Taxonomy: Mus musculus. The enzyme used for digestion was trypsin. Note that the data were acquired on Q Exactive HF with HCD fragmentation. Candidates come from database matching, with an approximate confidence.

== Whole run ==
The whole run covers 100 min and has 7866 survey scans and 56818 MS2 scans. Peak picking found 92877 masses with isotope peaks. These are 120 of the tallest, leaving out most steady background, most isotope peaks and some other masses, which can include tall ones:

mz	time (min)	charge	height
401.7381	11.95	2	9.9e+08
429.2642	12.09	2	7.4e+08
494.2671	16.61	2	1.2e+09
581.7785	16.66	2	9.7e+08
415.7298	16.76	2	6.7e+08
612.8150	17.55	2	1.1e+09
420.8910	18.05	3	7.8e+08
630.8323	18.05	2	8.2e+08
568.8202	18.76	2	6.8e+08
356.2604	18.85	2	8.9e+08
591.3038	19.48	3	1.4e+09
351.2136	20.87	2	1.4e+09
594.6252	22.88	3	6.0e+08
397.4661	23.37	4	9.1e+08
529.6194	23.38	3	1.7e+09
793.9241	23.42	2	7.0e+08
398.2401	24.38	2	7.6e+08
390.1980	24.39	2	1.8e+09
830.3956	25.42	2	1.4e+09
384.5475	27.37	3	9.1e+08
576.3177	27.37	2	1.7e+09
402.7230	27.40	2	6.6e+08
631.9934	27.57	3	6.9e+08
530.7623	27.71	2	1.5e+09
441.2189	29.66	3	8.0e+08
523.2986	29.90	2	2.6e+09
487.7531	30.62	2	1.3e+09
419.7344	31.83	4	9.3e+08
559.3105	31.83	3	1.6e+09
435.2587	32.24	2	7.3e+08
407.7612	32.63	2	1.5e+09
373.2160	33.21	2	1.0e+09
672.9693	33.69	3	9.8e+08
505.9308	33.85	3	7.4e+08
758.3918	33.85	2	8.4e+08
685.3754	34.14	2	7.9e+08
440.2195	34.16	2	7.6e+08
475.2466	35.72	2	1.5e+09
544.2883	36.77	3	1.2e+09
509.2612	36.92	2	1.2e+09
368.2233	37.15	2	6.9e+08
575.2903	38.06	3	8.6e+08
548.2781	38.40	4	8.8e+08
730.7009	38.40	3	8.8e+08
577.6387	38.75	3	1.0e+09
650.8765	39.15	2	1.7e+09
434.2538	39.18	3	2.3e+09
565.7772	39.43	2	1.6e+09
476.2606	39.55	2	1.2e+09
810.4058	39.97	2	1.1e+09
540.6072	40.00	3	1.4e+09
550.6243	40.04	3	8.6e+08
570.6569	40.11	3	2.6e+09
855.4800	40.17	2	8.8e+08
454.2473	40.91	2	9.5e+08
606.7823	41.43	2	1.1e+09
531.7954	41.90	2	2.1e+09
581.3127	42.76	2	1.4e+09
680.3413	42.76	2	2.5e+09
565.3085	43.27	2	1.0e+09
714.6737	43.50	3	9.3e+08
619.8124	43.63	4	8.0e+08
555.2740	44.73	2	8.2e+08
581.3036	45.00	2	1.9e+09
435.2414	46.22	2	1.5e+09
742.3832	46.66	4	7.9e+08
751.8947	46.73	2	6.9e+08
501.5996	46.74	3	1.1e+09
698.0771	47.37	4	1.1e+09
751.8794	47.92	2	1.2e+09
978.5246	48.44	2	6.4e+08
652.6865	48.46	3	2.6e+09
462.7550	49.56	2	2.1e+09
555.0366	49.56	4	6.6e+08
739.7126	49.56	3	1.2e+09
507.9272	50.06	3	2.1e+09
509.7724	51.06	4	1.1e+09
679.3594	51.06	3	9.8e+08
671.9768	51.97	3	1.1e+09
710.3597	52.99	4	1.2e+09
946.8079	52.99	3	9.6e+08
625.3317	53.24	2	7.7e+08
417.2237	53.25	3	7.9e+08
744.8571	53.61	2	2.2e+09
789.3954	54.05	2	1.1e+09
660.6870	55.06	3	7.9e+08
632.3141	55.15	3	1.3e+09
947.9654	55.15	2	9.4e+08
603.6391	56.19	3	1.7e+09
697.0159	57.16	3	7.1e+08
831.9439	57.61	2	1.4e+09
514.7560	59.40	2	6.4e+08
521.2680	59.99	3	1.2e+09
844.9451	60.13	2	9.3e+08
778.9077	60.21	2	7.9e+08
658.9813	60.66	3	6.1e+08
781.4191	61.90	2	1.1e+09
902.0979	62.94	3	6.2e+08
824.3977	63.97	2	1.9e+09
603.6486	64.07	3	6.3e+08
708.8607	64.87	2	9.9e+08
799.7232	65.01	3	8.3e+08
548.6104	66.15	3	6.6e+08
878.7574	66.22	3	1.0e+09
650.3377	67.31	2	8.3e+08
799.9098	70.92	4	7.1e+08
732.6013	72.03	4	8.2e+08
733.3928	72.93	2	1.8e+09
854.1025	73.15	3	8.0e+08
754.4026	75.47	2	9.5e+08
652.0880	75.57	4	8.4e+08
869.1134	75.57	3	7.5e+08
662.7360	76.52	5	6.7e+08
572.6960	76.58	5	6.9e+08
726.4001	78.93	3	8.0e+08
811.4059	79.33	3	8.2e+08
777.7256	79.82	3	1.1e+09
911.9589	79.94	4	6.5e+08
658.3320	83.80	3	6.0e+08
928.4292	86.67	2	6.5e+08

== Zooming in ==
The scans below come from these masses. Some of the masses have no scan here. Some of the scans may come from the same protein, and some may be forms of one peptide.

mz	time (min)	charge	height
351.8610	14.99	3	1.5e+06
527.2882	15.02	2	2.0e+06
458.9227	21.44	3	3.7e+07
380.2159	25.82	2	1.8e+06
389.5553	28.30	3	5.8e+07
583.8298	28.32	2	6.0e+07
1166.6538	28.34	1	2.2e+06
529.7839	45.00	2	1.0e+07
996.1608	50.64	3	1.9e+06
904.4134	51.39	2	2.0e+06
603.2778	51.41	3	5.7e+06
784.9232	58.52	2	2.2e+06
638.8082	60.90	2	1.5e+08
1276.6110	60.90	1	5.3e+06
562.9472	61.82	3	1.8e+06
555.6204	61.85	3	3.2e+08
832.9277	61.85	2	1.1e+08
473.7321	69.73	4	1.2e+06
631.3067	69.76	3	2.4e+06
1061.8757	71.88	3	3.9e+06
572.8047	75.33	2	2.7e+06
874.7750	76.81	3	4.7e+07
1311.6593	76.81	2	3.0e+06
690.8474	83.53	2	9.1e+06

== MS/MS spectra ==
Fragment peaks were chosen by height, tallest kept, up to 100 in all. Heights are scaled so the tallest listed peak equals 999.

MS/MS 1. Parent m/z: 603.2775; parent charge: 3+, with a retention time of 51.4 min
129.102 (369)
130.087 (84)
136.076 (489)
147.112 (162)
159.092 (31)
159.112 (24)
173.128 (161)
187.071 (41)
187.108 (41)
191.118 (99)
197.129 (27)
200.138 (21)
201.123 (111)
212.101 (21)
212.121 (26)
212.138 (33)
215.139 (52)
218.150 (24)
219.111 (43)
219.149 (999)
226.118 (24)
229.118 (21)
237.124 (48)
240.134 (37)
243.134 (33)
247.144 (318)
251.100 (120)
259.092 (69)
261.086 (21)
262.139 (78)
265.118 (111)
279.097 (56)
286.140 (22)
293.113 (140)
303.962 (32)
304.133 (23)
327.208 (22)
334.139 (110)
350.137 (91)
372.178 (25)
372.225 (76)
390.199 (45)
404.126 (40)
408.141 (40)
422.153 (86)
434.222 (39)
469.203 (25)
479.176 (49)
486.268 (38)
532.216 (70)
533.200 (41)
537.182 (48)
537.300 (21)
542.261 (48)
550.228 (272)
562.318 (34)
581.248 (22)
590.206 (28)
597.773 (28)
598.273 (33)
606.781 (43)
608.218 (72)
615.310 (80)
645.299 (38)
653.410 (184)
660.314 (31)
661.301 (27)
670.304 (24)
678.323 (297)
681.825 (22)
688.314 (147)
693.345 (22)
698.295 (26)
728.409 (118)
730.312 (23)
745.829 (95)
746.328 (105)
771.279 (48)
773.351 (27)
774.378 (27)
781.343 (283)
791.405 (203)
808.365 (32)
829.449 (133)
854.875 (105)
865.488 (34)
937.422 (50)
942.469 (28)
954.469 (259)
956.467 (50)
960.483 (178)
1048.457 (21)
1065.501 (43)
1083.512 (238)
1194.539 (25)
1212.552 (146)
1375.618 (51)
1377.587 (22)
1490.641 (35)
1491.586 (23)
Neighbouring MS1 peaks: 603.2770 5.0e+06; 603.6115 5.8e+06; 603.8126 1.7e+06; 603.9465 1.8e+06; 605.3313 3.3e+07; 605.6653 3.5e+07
Assignment: VFADYEEYIKC[Carbamidomethyl]QDK
How sure: 0.99
Other contenders: none found
From: Glycogen phosphorylase, muscle form (Pygm, Q9WUB3)
Ion assignments:
219.149,a2
136.076,imm Y
129.102,y1-H2O
247.144,b2
678.323,y5
781.343,y12++
550.228,y4
954.469,y7
1083.512,y8
791.405,y6
147.112,y1
688.314,y10++
1212.552,y9
293.113,YE internal
251.100,DY-CO internal
265.118,YE-CO internal
334.139,FAD internal
854.875,y13++
746.328,y11++ isotope
191.118,FA-CO internal
745.829,y11++
422.153,YEE internal
130.087,y1-NH3
262.139,y2
532.216,y4-H2O
259.092,EE internal
279.097,DY internal
1375.618,y10
479.176,ADYE internal
537.182,DYEE internal
542.261,y8++
390.199,y3
219.111,FA internal
606.781,y9++
1065.501,y8-H2O
533.200,y4-NH3
187.071,AD internal
408.141,DYE internal
1490.641,y11
598.273,y9-NH3++
660.314,y5-H2O
597.773,y9-H2O++
774.378,y6-NH3
661.301,y5-NH3
1194.539,y9-H2O
Apparently also in the isolation window: FVMTIENPAGK (2+), giving y4 372.225, y5 486.268, y6 615.310, y9 960.483

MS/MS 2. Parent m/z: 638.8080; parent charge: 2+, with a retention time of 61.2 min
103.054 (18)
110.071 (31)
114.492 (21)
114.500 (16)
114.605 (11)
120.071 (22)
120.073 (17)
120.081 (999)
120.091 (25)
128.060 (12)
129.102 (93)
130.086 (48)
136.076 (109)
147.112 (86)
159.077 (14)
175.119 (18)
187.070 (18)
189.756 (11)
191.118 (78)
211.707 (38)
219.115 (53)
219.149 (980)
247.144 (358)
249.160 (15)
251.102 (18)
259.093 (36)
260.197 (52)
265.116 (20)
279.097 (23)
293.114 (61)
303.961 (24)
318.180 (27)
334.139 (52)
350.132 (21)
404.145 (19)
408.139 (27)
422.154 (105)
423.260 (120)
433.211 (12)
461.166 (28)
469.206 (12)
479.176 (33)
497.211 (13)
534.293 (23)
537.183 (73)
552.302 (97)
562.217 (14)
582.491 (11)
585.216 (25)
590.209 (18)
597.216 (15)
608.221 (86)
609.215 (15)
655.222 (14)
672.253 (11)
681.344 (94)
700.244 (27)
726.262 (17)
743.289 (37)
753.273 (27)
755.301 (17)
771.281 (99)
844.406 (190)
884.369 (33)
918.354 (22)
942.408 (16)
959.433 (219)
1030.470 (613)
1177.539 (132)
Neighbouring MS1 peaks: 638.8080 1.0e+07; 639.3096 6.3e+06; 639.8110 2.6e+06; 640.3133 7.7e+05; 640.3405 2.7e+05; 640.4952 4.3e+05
Against scan 1, the neutral mass is about 531.21 Da lighter. The peaks in common include that scan's b2 and y1. Shifted by that mass: that scan's y6 to 260.197 (y2 here), y7 to 423.260 (y3 here), y8 to 552.302 (y4 here), y9 to 681.344 (y5 here), y10 to 844.406 (y6 here).
Assignment: VFADYEEYIK
How sure: 0.99
Other contenders: none found
From: Glycogen phosphorylase, muscle form (Pygm, Q9WUB3)
Ion assignments:
120.081,imm F
219.149,a2
1030.470,y8
247.144,b2
959.433,y7
844.406,y6
1177.539,y9
423.260,y3
136.076,imm Y
422.154,YEE internal
552.302,y4
681.344,y5
129.102,y1-H2O
147.112,y1
191.118,FA-CO internal
537.183,DYEE internal
293.114,YE internal
219.115,FA internal
260.197,y2
334.139,FAD internal
130.086,y1-NH3
259.093,EE internal
479.176,ADYE internal
318.180,b3
408.139,DYE internal
585.216,YEEY internal
534.293,y4-H2O
279.097,DY internal
350.132,ADY internal
265.116,YE-CO internal
404.145,YEE-H2O internal
251.102,DY-CO internal
187.070,AD internal
942.408,y7-NH3
159.077,AD-CO internal
433.211,b4

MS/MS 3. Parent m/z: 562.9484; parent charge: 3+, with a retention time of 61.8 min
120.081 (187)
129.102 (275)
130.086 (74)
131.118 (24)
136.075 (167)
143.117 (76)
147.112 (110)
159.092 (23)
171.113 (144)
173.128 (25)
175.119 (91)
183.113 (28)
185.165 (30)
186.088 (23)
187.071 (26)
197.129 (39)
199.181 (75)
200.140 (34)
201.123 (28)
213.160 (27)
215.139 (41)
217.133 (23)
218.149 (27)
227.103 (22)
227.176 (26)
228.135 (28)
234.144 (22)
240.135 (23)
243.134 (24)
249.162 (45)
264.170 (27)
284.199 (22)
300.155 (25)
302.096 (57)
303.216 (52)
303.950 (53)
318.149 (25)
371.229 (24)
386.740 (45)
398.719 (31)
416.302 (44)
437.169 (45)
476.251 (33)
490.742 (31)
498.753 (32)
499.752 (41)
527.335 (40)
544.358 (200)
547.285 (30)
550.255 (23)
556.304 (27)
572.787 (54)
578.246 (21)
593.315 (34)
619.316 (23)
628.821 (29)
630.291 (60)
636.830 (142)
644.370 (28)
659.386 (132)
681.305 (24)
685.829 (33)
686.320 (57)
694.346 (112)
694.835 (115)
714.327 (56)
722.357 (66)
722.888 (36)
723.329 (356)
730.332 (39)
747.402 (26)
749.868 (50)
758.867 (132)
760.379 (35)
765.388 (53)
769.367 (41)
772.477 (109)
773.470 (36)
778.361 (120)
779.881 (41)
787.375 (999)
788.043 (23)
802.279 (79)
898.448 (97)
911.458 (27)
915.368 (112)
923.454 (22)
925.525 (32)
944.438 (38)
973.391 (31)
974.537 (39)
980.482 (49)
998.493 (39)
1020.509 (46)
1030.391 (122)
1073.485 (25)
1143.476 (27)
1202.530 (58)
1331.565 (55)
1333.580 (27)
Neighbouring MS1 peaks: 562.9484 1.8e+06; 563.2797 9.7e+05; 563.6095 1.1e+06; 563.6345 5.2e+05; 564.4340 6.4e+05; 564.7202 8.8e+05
Assignment: IGEDYISDLDQLRK with a sodium ion in place of a proton (+21.982 Da) (unlocalised)
How sure: 0.90
Other contenders: none found
From: Glycogen phosphorylase, muscle form (Pygm, Q9WUB3)
Ion assignments:
787.375,y13++
129.102,y1-H2O
544.358,y4
136.075,imm Y
171.113,b2
636.830,y10++
659.386,y5
758.867,y12++
778.361,b7
915.368,b8
694.346,y11++
147.112,y1
772.477,y6
143.117,a2
130.086,y1-NH3
302.096,GED internal
303.216,y2
749.868,y12-H2O++
386.740,y6++
416.302,y3
527.335,y4-NH3
200.140,y3-NH3++
685.829,y11-NH3++
498.753,y8++
201.123,IS internal
183.113,IS-H2O internal
264.170,y4-NH3++
1143.476,b10
187.071,GE internal
173.128,IS-CO internal
300.155,b3
578.246,b5

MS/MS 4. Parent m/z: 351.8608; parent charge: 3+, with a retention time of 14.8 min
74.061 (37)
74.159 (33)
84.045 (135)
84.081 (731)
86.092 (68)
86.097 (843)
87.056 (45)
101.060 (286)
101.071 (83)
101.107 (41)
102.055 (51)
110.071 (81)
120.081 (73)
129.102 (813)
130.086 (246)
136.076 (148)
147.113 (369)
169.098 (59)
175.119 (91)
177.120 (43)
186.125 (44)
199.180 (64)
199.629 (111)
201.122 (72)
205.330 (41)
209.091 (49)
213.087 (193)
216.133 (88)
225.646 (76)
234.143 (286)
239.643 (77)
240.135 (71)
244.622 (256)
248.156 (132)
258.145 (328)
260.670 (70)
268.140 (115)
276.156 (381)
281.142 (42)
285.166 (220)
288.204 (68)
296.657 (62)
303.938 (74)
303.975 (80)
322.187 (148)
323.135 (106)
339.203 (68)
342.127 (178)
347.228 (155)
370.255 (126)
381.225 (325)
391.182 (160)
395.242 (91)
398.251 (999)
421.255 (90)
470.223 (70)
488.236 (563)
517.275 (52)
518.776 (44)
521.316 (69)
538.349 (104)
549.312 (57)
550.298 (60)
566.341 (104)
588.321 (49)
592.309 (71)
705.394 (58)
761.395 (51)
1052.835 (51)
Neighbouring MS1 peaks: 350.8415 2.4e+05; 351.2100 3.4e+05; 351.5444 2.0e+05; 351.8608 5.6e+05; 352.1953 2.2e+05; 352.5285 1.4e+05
Assignment: QRLPAPDEK
How sure: 0.99
Other contenders: none found
From: Glycogen phosphorylase, muscle form (Pygm, Q9WUB3)
Ion assignments:
398.251,b3
86.097,imm L/I
129.102,y1-H2O
84.081,imm K-NH3
488.236,y4
276.156,y2
147.113,y1
258.145,y2-H2O
381.225,b3-NH3
244.622,y4++
130.086,y1-NH3
285.166,b2
213.087,PD internal
391.182,y3
84.045,imm E-H2O
248.156,b4++
370.255,a3
268.140,b2-NH3
199.629,b3++
566.341,b5
538.349,a5
101.071,a1
239.643,b4-NH3++
470.223,y4-H2O
169.098,PA internal
549.312,b5-NH3
102.055,imm E
761.395,b7-NH3
101.107,imm K
74.061,y1++

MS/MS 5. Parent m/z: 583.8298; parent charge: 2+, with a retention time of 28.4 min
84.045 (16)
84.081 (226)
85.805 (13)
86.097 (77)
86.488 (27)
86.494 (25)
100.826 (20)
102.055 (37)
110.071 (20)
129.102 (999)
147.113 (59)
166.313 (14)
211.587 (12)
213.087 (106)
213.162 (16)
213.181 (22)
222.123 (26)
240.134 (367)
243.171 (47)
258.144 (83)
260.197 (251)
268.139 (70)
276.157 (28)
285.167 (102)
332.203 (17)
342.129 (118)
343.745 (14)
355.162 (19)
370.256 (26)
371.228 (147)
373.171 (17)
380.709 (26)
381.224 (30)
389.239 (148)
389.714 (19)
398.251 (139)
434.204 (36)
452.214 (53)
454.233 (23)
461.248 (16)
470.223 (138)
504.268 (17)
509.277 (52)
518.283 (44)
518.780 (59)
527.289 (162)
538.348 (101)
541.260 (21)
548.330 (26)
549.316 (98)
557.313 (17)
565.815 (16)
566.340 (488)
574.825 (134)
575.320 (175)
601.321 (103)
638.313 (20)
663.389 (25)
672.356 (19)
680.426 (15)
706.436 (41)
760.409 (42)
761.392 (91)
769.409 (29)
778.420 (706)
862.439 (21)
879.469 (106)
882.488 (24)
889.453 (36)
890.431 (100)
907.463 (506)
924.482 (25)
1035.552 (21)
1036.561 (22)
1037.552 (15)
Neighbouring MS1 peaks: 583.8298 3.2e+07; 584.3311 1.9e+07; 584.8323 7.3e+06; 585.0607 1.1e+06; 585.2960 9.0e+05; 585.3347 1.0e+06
Compared with scan 4, this peptide measures about 113.08 Da heavier. The peaks in common include scan 4's b2, b3 and b5. Shifted by that mass: that scan's y1 to 260.197 (y2 here), y2 to 389.239 (y3 here), y3 to 504.268 (y4 here), y4 to 601.321 (y5 here).
Assignment: QRLPAPDEKI
How sure: 0.99
Other contenders: none found
From: Glycogen phosphorylase, muscle form (Pygm, Q9WUB3)
Ion assignments:
778.420,b7
907.463,b8
566.340,b5
240.134,EK-H2O internal
260.197,y2
84.081,imm K-NH3
575.320,p-NH3++
389.239,y3
371.228,y3-H2O
398.251,b3
470.223,PDEK internal
574.825,p-H2O++
342.129,PDE internal
213.087,PD internal
879.469,a8
601.321,y5
285.167,b2
538.348,a5
890.431,b8-NH3
549.316,b5-NH3
761.392,b7-NH3
258.144,EK internal
86.097,imm L/I
268.139,b2-NH3
509.277,b9-H2O++
243.171,y2-NH3
518.283,b9++
760.409,b7-H2O
102.055,imm E
889.453,b8-H2O
381.224,b3-NH3
769.409,y7
548.330,b5-H2O
380.709,b7-H2O++
370.256,a3
663.389,b6
882.488,y8
454.233,b8++
1036.561,b9 isotope
1035.552,b9
638.313,PAPDEK internal
672.356,y6
389.714,b7++
355.162,DEK-H2O internal
332.203,b6++
504.268,y4
373.171,DEK internal
84.045,imm E-H2O

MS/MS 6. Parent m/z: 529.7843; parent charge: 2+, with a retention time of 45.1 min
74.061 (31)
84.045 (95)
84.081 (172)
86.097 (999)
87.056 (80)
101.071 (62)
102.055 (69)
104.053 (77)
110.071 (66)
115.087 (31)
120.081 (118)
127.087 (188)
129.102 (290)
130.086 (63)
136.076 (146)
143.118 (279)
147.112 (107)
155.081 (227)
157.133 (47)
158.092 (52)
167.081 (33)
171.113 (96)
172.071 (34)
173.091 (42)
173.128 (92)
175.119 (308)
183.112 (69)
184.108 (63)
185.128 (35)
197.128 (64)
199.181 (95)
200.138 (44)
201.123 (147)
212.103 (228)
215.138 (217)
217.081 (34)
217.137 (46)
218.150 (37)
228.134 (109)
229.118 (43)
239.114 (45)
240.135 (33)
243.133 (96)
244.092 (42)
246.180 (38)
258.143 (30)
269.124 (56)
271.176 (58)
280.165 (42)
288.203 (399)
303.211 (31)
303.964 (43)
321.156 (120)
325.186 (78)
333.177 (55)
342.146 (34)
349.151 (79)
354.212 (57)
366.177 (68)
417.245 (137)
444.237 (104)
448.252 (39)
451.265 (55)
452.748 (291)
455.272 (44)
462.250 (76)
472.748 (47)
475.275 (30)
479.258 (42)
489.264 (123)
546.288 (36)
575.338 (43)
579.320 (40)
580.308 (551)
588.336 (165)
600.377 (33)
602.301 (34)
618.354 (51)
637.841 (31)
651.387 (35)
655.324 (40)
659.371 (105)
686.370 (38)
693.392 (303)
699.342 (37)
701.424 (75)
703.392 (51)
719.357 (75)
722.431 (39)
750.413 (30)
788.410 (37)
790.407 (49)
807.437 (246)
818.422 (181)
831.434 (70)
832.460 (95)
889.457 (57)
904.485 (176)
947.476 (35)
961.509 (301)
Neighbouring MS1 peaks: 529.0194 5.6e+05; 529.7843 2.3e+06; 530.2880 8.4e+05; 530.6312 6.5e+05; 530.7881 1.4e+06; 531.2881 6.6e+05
Assignment: PGPNIYELR
How sure: 0.90
Other contenders: none found
From: Protein NipSnap homolog 2 (Nipsnap2, O55126)
Ion assignments:
86.097,imm L/I
580.308,y4
288.203,y2
175.119,y1
693.392,y5
961.509,y8
452.748,y7++
807.437,y6
212.103,PN internal
155.081,b2
215.138,EL-CO internal
127.087,a2
904.485,y7
136.076,imm Y
417.245,y3
228.134,NI internal
444.237,y7-NH3++
243.133,EL internal
84.045,imm E-H2O
87.056,imm N
349.151,b4-NH3
325.186,PNI internal
102.055,imm E
366.177,b4
184.108,PN-CO internal
271.176,y2-NH3
269.124,GPN internal
451.265,a5
158.092,y1-NH3
790.407,y6-NH3
472.748,y8-NH3++
200.138,NI-CO internal
479.258,b5

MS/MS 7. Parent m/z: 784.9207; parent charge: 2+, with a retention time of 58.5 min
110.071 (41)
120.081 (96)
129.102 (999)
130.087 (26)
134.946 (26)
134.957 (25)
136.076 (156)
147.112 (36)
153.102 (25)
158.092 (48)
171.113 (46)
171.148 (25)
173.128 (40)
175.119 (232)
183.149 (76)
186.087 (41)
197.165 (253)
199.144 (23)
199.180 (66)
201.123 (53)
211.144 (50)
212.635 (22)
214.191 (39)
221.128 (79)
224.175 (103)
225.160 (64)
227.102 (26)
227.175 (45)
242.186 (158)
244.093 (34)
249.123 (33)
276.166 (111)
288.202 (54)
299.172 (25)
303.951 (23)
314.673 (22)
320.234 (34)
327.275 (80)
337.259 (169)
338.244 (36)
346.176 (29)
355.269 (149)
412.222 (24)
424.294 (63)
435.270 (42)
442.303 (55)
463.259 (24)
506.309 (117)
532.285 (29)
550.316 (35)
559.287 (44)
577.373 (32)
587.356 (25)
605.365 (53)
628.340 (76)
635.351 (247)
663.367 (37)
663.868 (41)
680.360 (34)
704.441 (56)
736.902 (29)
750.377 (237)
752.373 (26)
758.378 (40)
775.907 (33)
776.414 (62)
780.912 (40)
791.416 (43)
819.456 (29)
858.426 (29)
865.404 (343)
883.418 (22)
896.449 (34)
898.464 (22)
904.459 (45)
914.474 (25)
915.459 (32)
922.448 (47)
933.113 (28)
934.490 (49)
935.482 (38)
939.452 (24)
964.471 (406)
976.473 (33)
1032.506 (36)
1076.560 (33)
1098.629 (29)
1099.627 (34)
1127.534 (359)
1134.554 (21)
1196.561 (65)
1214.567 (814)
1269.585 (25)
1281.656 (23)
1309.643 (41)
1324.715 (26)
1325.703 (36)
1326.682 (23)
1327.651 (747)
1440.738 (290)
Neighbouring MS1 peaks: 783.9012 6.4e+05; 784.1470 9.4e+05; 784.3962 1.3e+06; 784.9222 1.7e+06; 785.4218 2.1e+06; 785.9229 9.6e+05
Assignment: KLLSYVDDEAFIR
How sure: 0.99
Other contenders: none found
From: Glycogen phosphorylase, muscle form (Pygm, Q9WUB3)
Ion assignments:
1214.567,y10
1327.651,y11
964.471,y8
1127.534,y9
865.404,y7
1440.738,y12
635.351,y5
750.377,y6
175.119,y1
337.259,b3-H2O
242.186,b2
136.076,imm Y
355.269,b3
506.309,y4
224.175,b2-H2O
120.081,imm F
327.275,a3
199.180,LL-CO internal
1196.561,y10-H2O
225.160,b2-NH3
424.294,b4-H2O
442.303,b4
288.202,y2
201.123,LS internal
605.365,b5
934.490,b8
158.092,y1-NH3
227.175,LL internal
435.270,y3
1309.643,y11-H2O
173.128,LS-CO internal
214.191,a2
338.244,b3-NH3
775.907,p-H2O++
577.373,a5
819.456,b7
587.356,b5-H2O

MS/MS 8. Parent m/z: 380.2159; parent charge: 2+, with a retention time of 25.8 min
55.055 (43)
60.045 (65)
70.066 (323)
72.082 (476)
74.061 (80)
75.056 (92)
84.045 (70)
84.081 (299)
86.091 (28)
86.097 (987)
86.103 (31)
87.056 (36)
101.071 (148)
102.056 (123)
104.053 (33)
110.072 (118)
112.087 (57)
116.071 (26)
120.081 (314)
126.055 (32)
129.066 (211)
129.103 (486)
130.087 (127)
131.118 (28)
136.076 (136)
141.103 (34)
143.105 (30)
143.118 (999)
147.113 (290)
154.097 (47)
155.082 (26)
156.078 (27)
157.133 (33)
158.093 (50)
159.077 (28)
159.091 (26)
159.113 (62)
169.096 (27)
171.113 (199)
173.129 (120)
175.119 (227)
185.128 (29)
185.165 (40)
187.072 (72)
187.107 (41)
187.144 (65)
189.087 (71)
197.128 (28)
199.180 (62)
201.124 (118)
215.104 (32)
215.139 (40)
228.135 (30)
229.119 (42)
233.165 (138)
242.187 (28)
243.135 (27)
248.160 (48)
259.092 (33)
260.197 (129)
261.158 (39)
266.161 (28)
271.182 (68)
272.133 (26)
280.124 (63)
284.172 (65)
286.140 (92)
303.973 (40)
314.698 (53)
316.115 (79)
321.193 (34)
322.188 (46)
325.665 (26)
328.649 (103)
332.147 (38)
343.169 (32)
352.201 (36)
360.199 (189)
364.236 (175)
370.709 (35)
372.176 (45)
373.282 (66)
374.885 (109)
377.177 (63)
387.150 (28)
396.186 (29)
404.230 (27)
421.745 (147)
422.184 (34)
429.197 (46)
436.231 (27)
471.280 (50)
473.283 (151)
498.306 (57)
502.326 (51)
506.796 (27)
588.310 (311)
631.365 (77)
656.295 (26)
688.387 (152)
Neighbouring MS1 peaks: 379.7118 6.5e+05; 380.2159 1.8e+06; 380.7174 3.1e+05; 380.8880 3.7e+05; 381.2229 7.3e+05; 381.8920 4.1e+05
Assignment: AGEELLK
How sure: 0.99
Other contenders: none found
From: Protein kinase C and casein kinase II substrate protein 3 (Pacsin3, Q99JB8)
Ion assignments:
86.097,imm L/I
129.103,y1-H2O
84.081,imm K-NH3
147.113,y1
129.066,b2
688.387,y6
101.071,a2
260.197,y2
130.087,y1-NH3
102.056,imm E
316.115,GEE internal
631.365,y5
84.045,imm E-H2O
373.282,y3
502.326,y4
429.197,GEEL internal
372.176,EEL internal
242.187,y2-H2O
387.150,b4
Apparently also in the isolation window: GIDLANR (2+), giving b2 171.113, y1 175.119, b3 286.140, y3 360.199, y4 473.283, y5 588.310

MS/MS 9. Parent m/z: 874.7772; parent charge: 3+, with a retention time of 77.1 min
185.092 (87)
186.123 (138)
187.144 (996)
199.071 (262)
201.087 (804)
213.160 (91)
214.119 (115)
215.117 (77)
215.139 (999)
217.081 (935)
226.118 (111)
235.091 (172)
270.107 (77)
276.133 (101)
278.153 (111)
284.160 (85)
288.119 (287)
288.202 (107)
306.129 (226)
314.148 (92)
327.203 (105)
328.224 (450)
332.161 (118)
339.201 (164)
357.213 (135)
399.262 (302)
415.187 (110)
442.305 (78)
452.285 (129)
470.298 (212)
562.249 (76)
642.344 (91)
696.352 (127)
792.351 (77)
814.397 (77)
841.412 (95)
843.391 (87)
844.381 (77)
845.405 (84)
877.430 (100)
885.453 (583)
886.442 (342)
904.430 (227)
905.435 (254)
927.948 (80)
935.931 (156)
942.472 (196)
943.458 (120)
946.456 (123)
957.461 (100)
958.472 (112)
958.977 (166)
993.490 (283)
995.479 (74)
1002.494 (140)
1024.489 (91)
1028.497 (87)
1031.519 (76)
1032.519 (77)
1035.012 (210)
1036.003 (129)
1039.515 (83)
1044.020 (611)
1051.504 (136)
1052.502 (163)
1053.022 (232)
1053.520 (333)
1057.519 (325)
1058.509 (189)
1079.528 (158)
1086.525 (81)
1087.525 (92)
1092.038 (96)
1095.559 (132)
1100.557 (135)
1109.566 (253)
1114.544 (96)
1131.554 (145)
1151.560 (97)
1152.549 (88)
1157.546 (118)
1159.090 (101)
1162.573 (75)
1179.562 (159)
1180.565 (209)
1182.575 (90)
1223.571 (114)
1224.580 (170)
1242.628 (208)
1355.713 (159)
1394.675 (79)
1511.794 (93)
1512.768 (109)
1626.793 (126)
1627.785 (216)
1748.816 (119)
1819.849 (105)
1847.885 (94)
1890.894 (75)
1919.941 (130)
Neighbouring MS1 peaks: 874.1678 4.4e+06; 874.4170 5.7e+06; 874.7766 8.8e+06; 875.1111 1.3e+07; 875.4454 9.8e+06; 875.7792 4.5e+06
Assignment: TLLAAGDKDGDGKIGVEEFSTLVAES
How sure: 0.99
Other contenders: none found
From: Parvalbumin alpha (Pvalb, P32848)
Ion assignments:
215.139,b2
187.144,a2
217.081,y2-H2O
201.087,AE internal
1044.020,b21-H2O++
885.453,b9
328.224,b3
1053.520,b21++ isotope
1057.519,b11
399.262,b4
288.119,y3-H2O
993.490,b20-H2O++
1109.566,b22++
1053.022,b21++
306.129,y3
470.298,b5
1242.628,b13
942.472,b10
235.091,y2
958.977,b19++
1355.713,b14
1002.494,b20++
186.123,GK internal
1100.557,b22-H2O++
452.285,b5-H2O
1159.090,b23++
1114.544,b12
1511.794,b16
642.344,b7
213.160,LV internal
1039.515,b11-H2O
442.305,a5

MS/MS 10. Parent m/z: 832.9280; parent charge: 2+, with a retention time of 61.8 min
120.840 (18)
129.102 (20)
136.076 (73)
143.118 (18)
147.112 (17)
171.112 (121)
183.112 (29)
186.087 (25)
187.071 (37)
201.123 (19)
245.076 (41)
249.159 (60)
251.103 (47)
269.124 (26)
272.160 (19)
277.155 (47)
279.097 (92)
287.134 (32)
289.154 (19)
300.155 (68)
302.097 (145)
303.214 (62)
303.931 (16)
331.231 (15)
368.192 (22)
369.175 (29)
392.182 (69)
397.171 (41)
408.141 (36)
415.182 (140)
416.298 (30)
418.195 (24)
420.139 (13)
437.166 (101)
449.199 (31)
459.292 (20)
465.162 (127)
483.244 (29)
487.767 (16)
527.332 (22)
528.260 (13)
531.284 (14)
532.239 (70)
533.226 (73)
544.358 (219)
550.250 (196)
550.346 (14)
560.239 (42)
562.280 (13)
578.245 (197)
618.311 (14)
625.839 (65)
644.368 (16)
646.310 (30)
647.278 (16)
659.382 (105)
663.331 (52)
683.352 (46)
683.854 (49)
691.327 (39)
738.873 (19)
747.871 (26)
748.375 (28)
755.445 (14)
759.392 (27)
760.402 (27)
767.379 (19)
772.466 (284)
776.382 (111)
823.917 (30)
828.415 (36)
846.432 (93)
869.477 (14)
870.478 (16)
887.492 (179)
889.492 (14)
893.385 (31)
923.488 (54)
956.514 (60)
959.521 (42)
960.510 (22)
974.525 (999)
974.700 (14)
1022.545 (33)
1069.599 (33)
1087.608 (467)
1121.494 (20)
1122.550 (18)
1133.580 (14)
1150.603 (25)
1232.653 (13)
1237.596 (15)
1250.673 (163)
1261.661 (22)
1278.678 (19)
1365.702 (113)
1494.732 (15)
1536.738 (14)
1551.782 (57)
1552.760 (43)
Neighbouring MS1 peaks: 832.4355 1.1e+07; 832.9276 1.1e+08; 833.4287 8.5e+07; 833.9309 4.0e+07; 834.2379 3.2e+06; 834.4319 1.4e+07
Against scan 3, the neutral mass is about 21.98 Da lighter. The peaks in common include that scan's b3, b5, y1, y2, y3, y4, y5 and y6. Shifted by that mass, divided by the ion's charge: that scan's b8 to 893.385, b10 to 1121.494, y8++ to 487.767, y10++ to 625.839, y11++ to 683.352.
Assignment: IGEDYISDLDQLRK
How sure: 0.99
Other contenders: none found
From: Glycogen phosphorylase, muscle form (Pygm, Q9WUB3)
Ion assignments:
974.525,y8
1087.608,y9
772.466,y6
544.358,y4
578.245,b5
550.250,a5
887.492,y7
1250.673,y10
302.097,GED internal
415.182,b4
465.162,GEDY internal
171.112,b2
1365.702,y11
776.382,y13++
659.382,y5
279.097,DY internal
136.076,imm Y
392.182,DYI internal
300.155,b3
625.839,y10++
303.214,y2
956.514,y8-H2O
249.159,YI-CO internal
663.331,a6
683.854,y11++ isotope
277.155,YI internal
251.103,DY-CO internal
683.352,y11++
560.239,b5-H2O
245.076,ED internal
397.171,b4-H2O
691.327,b6
187.071,GE internal
408.141,EDY internal
1069.599,y9-H2O
893.385,b8
416.298,y3
823.917,p-H2O++
183.112,IS-H2O internal
748.375,y12++ isotope
747.871,y12++
527.332,y4-NH3
1121.494,b10
129.102,y1-H2O
738.873,y12-H2O++
201.123,IS internal
272.160,a3
767.379,y13-H2O++
143.118,a2
147.112,y1
487.767,y8++
1494.732,y12
869.477,y7-H2O
755.445,y6-NH3
1232.653,y10-H2O

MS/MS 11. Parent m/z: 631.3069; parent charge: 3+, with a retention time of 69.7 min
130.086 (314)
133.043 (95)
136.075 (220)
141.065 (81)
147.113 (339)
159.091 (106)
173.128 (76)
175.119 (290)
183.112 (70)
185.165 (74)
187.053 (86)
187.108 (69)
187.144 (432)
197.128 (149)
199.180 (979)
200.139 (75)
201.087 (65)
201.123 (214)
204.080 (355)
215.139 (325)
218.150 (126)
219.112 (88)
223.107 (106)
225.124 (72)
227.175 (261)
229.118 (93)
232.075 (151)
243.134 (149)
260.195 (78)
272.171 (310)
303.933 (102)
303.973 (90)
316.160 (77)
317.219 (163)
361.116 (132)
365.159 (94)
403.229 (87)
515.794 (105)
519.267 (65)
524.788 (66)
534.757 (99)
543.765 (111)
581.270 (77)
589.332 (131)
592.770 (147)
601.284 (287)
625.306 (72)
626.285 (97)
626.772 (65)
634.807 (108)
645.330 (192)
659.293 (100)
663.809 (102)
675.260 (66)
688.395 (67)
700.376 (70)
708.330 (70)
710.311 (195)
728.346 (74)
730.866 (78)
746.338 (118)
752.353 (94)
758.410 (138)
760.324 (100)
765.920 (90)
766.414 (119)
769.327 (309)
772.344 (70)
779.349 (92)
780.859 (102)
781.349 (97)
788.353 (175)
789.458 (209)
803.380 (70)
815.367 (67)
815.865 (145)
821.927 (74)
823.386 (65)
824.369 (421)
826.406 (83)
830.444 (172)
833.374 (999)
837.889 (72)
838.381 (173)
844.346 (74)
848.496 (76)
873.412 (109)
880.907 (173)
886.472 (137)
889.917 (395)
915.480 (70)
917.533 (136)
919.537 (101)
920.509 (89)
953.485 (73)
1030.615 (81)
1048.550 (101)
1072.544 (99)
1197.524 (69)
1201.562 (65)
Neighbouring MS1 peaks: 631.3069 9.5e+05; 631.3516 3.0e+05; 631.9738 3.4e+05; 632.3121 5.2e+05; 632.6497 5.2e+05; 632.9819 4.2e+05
Assignment: LLSYVDDEAFIRDVAK and a calcium ion in place of two protons (+37.947 Da), position not fixed by the fragments
How sure: 0.90
Other contenders: none found
From: Glycogen phosphorylase, muscle form (Pygm, Q9WUB3)
Ion assignments:
833.374,y14++
199.180,a2
824.369,y14-H2O++
889.917,y15++
147.113,y1
130.086,y1-NH3
601.284,y10++
227.175,b2
136.075,imm Y
201.123,y2-NH3
788.353,b13++
880.907,y15-H2O++
317.219,y3
592.770,y10-NH3++
218.150,y2
873.412,b15++
515.794,y9-H2O++
780.859,y13-H2O++
919.537,y8
781.349,y13-NH3++
779.349,b13-H2O++
219.112,AF internal
848.496,y7
200.139,y2-H2O
844.346,b7
625.306,p-H2O+++
837.889,b14++
708.330,y12++
524.788,y9++
201.087,EA internal
1201.562,y10

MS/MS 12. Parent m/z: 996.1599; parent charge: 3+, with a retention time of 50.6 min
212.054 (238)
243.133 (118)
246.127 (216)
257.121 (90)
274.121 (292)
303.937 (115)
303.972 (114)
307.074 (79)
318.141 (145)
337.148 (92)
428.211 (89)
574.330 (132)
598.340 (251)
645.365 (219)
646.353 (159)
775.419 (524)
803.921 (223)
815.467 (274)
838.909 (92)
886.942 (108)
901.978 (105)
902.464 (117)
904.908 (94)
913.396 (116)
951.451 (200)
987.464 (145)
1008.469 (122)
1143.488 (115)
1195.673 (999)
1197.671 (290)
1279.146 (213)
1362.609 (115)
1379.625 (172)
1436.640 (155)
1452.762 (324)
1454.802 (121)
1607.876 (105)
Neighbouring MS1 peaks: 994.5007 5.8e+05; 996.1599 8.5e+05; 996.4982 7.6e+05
Assignment: no reliable match

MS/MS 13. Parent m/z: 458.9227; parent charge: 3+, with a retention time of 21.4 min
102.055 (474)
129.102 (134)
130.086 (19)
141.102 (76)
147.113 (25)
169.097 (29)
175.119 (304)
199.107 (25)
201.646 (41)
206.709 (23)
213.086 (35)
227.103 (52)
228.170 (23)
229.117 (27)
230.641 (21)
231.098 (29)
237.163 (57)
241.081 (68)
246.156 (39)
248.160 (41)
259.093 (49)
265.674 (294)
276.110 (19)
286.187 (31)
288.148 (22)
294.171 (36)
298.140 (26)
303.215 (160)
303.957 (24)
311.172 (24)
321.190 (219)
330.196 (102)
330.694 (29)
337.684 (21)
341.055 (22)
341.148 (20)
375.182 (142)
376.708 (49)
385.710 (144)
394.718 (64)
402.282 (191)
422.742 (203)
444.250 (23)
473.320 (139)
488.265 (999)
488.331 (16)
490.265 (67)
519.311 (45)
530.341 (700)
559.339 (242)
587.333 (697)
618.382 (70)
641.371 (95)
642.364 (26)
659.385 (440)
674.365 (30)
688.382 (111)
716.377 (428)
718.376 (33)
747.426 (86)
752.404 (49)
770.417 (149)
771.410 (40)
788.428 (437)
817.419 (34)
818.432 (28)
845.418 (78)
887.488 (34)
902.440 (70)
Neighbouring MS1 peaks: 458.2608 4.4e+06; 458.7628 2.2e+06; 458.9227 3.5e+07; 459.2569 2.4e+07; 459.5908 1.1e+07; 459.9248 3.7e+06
Assignment: RMSLVEEGAVKR
How sure: 0.99
Other contenders: none found
From: Glycogen phosphorylase, muscle form (Pygm, Q9WUB3)
Ion assignments:
488.265,b4
530.341,y5
587.333,b5
102.055,imm E
659.385,y6
788.428,y7
716.377,b6
175.119,y1
265.674,y5++
559.339,a5
321.190,y6-H2O++
402.282,y3
303.215,y2
770.417,y7-H2O
385.710,y7-H2O++
375.182,b3
473.320,y4
688.382,a6
330.196,y6++
641.371,y6-H2O
845.418,b7
902.440,b8
241.081,EE-H2O internal
394.718,y7++
237.163,y4++
259.093,EE internal
201.646,y3++
294.171,b5++
887.488,y8
286.187,y2-NH3
231.098,EE-CO internal
229.117,VE internal
642.364,y6-NH3
228.170,VK internal
444.250,y8++
288.148,b2

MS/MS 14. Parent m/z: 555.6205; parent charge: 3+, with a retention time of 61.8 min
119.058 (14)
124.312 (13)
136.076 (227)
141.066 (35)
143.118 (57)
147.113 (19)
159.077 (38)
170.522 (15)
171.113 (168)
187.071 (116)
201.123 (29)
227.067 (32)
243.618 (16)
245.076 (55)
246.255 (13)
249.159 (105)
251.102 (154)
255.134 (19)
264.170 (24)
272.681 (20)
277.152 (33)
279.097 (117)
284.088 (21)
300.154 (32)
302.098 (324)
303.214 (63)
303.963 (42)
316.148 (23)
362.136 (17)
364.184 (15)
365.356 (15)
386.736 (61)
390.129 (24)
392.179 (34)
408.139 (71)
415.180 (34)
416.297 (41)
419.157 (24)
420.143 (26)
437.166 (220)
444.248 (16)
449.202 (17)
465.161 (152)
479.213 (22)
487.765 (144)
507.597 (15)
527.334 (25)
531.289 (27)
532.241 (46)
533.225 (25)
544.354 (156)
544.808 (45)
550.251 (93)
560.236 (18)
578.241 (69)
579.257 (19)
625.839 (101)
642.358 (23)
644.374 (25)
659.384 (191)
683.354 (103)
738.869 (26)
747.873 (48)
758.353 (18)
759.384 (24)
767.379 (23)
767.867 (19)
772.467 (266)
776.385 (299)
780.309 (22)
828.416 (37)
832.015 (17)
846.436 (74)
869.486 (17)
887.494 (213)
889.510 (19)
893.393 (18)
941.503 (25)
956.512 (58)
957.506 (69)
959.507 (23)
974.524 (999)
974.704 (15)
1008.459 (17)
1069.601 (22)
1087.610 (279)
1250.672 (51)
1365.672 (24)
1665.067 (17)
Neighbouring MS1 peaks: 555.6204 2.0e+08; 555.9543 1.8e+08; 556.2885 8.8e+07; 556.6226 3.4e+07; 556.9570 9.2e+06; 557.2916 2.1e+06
Same neutral mass as scan 10, in a different charge state and at about the same time. The peaks in common include that scan's y8, y8++, y9, y10, y10++, y11++, y12++ and y13++.
Assignment: IGEDYISDLDQLRK
How sure: 0.99
Other contenders: none found
From: Glycogen phosphorylase, muscle form (Pygm, Q9WUB3)
Ion assignments:
974.524,y8
302.098,GED internal
776.385,y13++
1087.610,y9
772.467,y6
136.076,imm Y
887.494,y7
659.384,y5
171.113,b2
544.354,y4
251.102,DY-CO internal
465.161,GEDY internal
487.765,y8++
279.097,DY internal
187.071,GE internal
249.159,YI-CO internal
683.354,y11++
625.839,y10++
550.251,a5
408.139,EDY internal
578.241,b5
957.506,y8-NH3
303.214,y2
386.736,y6++
956.512,y8-H2O
143.118,a2
245.076,ED internal
1250.672,y10
747.873,y12++
416.297,y3
159.077,GE-CO internal
415.180,b4
392.179,DYI internal
277.152,YI internal
227.067,ED-H2O internal
300.154,b3
201.123,IS internal
738.869,y12-H2O++
527.334,y4-NH3
264.170,y4-NH3++
390.129,EDY-H2O internal
316.148,ISD internal
767.379,y13-H2O++
642.358,y5-NH3
479.213,DYIS internal
1069.601,y9-H2O
284.088,GED-H2O internal
272.681,y4++
147.113,y1
767.867,y13-NH3++
893.393,b8
560.236,b5-H2O
869.486,y7-H2O
444.248,y7++
364.184,YIS internal

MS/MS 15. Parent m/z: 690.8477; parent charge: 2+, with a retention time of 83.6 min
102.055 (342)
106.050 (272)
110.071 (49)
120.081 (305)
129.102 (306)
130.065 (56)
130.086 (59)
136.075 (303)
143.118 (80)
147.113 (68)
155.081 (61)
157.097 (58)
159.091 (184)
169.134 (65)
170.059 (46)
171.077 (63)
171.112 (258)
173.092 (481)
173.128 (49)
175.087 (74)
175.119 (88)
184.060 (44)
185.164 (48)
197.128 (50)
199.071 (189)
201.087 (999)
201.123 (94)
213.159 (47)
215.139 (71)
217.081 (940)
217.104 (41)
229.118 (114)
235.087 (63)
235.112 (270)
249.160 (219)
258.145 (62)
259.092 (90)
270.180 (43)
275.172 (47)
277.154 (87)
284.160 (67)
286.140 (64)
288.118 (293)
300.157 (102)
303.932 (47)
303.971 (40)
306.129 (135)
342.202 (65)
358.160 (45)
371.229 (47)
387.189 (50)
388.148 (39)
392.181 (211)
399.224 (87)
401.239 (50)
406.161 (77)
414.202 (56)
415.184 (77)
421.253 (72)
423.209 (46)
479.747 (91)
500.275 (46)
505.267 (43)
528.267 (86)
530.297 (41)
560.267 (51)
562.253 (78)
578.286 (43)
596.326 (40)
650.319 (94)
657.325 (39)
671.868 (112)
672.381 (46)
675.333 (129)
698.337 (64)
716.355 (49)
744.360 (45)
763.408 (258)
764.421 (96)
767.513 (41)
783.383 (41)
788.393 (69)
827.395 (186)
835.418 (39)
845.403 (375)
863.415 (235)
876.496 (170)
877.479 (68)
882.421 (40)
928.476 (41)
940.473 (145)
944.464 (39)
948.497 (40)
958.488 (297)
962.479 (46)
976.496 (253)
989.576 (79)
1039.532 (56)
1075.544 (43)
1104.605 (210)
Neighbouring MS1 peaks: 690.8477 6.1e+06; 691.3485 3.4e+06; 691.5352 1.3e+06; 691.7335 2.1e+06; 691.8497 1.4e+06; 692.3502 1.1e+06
Assignment: IGVEEFSTLVAES
How sure: 0.99
Other contenders: none found
From: Parvalbumin alpha (Pvalb, P32848)
Ion assignments:
217.081,y2-H2O
845.403,b8-H2O
102.055,imm E
120.081,imm F
958.488,b9-H2O
288.118,y3-H2O
106.050,y1
171.112,b2
976.496,b9
863.415,b8
306.129,y3
675.333,b6
300.157,VAE internal
399.224,b4
528.267,b5
143.118,a2
406.161,EEF internal
415.184,GVEE internal
286.140,GVE internal
387.189,y4-H2O
401.239,STLV internal
371.229,a4
500.275,y5-H2O
744.360,b7-H2O
358.160,VEE internal
270.180,b3
948.497,a9
835.418,y8-H2O
388.148,EEF-H2O internal
657.325,b6-H2O

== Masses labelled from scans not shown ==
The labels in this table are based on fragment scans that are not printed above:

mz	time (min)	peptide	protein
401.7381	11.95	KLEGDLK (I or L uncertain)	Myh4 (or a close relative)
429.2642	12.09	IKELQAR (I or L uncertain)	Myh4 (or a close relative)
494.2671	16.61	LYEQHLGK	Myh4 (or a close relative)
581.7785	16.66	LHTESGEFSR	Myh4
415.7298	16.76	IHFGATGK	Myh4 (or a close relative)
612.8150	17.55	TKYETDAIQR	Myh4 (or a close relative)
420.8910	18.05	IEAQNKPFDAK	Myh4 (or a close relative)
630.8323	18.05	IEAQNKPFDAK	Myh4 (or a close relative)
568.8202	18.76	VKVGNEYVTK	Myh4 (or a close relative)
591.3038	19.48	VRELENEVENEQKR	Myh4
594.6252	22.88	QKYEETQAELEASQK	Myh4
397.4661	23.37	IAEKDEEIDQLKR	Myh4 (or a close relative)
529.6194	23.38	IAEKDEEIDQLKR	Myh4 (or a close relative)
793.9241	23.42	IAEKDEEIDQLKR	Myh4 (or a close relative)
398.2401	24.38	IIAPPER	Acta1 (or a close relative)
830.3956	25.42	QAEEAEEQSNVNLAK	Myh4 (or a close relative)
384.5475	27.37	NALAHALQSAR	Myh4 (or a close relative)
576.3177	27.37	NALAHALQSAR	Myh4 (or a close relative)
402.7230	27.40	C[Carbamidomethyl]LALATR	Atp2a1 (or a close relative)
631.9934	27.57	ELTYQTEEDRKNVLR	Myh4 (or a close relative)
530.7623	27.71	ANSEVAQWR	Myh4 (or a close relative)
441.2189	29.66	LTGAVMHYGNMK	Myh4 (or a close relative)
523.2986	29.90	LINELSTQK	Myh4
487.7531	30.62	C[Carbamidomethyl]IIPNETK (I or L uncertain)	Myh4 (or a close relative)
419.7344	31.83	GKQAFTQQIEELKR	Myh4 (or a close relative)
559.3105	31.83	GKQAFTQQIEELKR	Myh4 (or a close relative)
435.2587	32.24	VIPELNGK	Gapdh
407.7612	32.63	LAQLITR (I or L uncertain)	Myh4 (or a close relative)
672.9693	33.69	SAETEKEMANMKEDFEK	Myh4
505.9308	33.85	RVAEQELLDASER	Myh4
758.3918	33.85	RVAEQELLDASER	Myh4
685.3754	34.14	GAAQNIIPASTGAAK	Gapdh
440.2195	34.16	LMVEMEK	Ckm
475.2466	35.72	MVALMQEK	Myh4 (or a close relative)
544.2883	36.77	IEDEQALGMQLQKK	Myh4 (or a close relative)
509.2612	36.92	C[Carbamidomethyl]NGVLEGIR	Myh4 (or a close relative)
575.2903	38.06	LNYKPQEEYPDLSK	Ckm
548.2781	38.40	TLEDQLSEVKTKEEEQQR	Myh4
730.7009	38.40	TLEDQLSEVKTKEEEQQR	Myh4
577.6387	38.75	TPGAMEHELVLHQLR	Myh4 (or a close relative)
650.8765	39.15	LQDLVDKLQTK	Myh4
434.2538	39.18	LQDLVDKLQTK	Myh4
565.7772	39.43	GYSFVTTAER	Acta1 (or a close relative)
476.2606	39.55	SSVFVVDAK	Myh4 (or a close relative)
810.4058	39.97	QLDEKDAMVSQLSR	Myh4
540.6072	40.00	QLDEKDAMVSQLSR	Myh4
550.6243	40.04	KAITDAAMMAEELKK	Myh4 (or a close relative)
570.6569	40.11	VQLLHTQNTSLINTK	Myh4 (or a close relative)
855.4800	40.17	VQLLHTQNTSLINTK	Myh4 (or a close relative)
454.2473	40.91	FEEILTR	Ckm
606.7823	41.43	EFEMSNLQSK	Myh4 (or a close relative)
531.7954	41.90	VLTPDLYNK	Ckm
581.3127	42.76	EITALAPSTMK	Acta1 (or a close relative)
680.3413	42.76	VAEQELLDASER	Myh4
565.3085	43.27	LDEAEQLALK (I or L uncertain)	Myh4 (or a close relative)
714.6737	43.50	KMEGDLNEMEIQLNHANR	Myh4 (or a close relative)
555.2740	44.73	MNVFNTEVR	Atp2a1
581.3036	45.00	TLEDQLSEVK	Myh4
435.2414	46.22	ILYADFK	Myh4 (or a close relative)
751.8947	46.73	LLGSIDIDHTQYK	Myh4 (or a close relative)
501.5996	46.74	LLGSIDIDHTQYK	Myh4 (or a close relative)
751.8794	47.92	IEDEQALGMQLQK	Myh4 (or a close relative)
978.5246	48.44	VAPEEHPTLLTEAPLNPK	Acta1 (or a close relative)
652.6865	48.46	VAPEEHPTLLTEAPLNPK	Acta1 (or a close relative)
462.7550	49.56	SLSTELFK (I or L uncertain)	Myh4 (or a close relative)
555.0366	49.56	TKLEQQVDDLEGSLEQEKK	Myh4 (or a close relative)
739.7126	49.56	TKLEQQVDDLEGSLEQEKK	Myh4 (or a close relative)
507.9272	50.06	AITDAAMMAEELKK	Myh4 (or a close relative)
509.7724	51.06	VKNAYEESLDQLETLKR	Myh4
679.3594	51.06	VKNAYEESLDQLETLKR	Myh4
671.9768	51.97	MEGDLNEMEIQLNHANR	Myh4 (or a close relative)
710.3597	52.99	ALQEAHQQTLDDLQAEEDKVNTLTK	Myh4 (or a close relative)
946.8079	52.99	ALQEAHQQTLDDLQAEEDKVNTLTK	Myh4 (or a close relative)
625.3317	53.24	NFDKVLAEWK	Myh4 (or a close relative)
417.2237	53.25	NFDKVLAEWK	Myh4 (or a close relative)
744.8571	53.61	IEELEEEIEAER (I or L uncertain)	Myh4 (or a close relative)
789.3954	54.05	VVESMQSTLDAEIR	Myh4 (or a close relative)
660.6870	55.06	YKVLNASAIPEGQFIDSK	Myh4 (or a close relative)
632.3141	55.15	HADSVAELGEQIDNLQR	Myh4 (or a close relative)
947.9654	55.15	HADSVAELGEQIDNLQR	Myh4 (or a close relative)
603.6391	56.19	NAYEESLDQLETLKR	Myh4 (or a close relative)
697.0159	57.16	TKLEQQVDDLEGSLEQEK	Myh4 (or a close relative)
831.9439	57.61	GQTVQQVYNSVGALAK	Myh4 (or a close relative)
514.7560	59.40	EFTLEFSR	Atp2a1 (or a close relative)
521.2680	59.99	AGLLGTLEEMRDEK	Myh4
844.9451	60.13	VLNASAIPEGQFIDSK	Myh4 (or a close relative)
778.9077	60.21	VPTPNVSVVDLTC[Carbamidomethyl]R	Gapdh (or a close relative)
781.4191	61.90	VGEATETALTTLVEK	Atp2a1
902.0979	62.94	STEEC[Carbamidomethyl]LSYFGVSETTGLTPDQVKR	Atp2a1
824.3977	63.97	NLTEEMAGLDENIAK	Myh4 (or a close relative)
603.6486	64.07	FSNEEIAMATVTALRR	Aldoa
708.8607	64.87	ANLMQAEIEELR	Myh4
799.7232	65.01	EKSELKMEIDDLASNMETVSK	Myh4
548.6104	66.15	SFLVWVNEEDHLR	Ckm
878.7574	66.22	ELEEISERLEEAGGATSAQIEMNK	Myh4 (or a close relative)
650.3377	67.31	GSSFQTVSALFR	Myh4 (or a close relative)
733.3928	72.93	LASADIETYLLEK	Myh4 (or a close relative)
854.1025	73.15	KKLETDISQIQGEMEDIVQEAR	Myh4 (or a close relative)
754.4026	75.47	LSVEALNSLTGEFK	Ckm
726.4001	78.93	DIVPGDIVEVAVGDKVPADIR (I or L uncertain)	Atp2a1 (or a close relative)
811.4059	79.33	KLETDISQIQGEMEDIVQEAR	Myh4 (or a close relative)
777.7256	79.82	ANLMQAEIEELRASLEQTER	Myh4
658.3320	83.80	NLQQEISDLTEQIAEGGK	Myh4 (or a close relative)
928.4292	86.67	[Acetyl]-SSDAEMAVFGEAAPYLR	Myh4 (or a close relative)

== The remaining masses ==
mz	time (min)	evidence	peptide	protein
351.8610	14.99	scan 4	QRLPAPDEK	Pygm
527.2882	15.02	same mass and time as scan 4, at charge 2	QRLPAPDEK	Pygm
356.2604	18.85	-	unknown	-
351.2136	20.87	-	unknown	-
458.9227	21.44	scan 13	RMSLVEEGAVKR	Pygm
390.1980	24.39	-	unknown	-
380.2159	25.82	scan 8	AGEELLK	Pacsin3
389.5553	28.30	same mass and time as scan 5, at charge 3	QRLPAPDEKI	Pygm
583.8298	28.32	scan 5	QRLPAPDEKI	Pygm
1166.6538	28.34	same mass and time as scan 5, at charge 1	QRLPAPDEKI	Pygm
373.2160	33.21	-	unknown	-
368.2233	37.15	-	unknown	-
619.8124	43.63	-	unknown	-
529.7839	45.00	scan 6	PGPNIYELR	Nipsnap2
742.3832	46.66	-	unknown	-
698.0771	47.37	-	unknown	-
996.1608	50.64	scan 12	unknown	-
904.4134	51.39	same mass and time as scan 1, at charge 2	VFADYEEYIKC[Carbamidomethyl]QDK	Pygm
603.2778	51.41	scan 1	VFADYEEYIKC[Carbamidomethyl]QDK	Pygm
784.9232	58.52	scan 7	KLLSYVDDEAFIR	Pygm
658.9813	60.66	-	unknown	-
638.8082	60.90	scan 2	VFADYEEYIK	Pygm
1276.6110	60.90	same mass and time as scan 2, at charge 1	VFADYEEYIK	Pygm
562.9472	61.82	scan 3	IGEDYISDLDQLRK with a sodium ion in place of a proton (+21.982 Da); the site is not settled	Pygm
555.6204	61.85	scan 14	IGEDYISDLDQLRK	Pygm
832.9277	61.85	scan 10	IGEDYISDLDQLRK	Pygm
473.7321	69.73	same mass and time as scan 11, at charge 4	LLSYVDDEAFIRDVAK, carrying a calcium ion in place of two protons (+37.947 Da) at an undetermined site	Pygm
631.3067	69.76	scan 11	LLSYVDDEAFIRDVAK with a calcium ion in place of two protons (+37.947 Da) (unlocalised)	Pygm
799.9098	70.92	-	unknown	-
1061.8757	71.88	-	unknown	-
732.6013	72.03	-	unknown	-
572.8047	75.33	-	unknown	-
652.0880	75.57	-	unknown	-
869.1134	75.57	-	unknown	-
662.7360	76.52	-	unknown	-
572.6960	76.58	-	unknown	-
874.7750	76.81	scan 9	TLLAAGDKDGDGKIGVEEFSTLVAES	Pvalb
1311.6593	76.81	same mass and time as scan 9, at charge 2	TLLAAGDKDGDGKIGVEEFSTLVAES	Pvalb
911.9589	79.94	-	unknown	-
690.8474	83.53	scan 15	IGVEEFSTLVAES	Pvalb

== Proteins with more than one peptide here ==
- Scans 1, 2, 3, 4, 5, 7, 10, 11, 13 and 14: 8 peptides of Glycogen phosphorylase, muscle form (Pygm, Q9WUB3). These scans cover residues 428-439, 508-537, 774-787 and 833-842 of its 842 residues.
- Scans 9 and 15: 2 peptides of Parvalbumin alpha (Pvalb, P32848). These scans cover residues 85-110 of its 110 residues.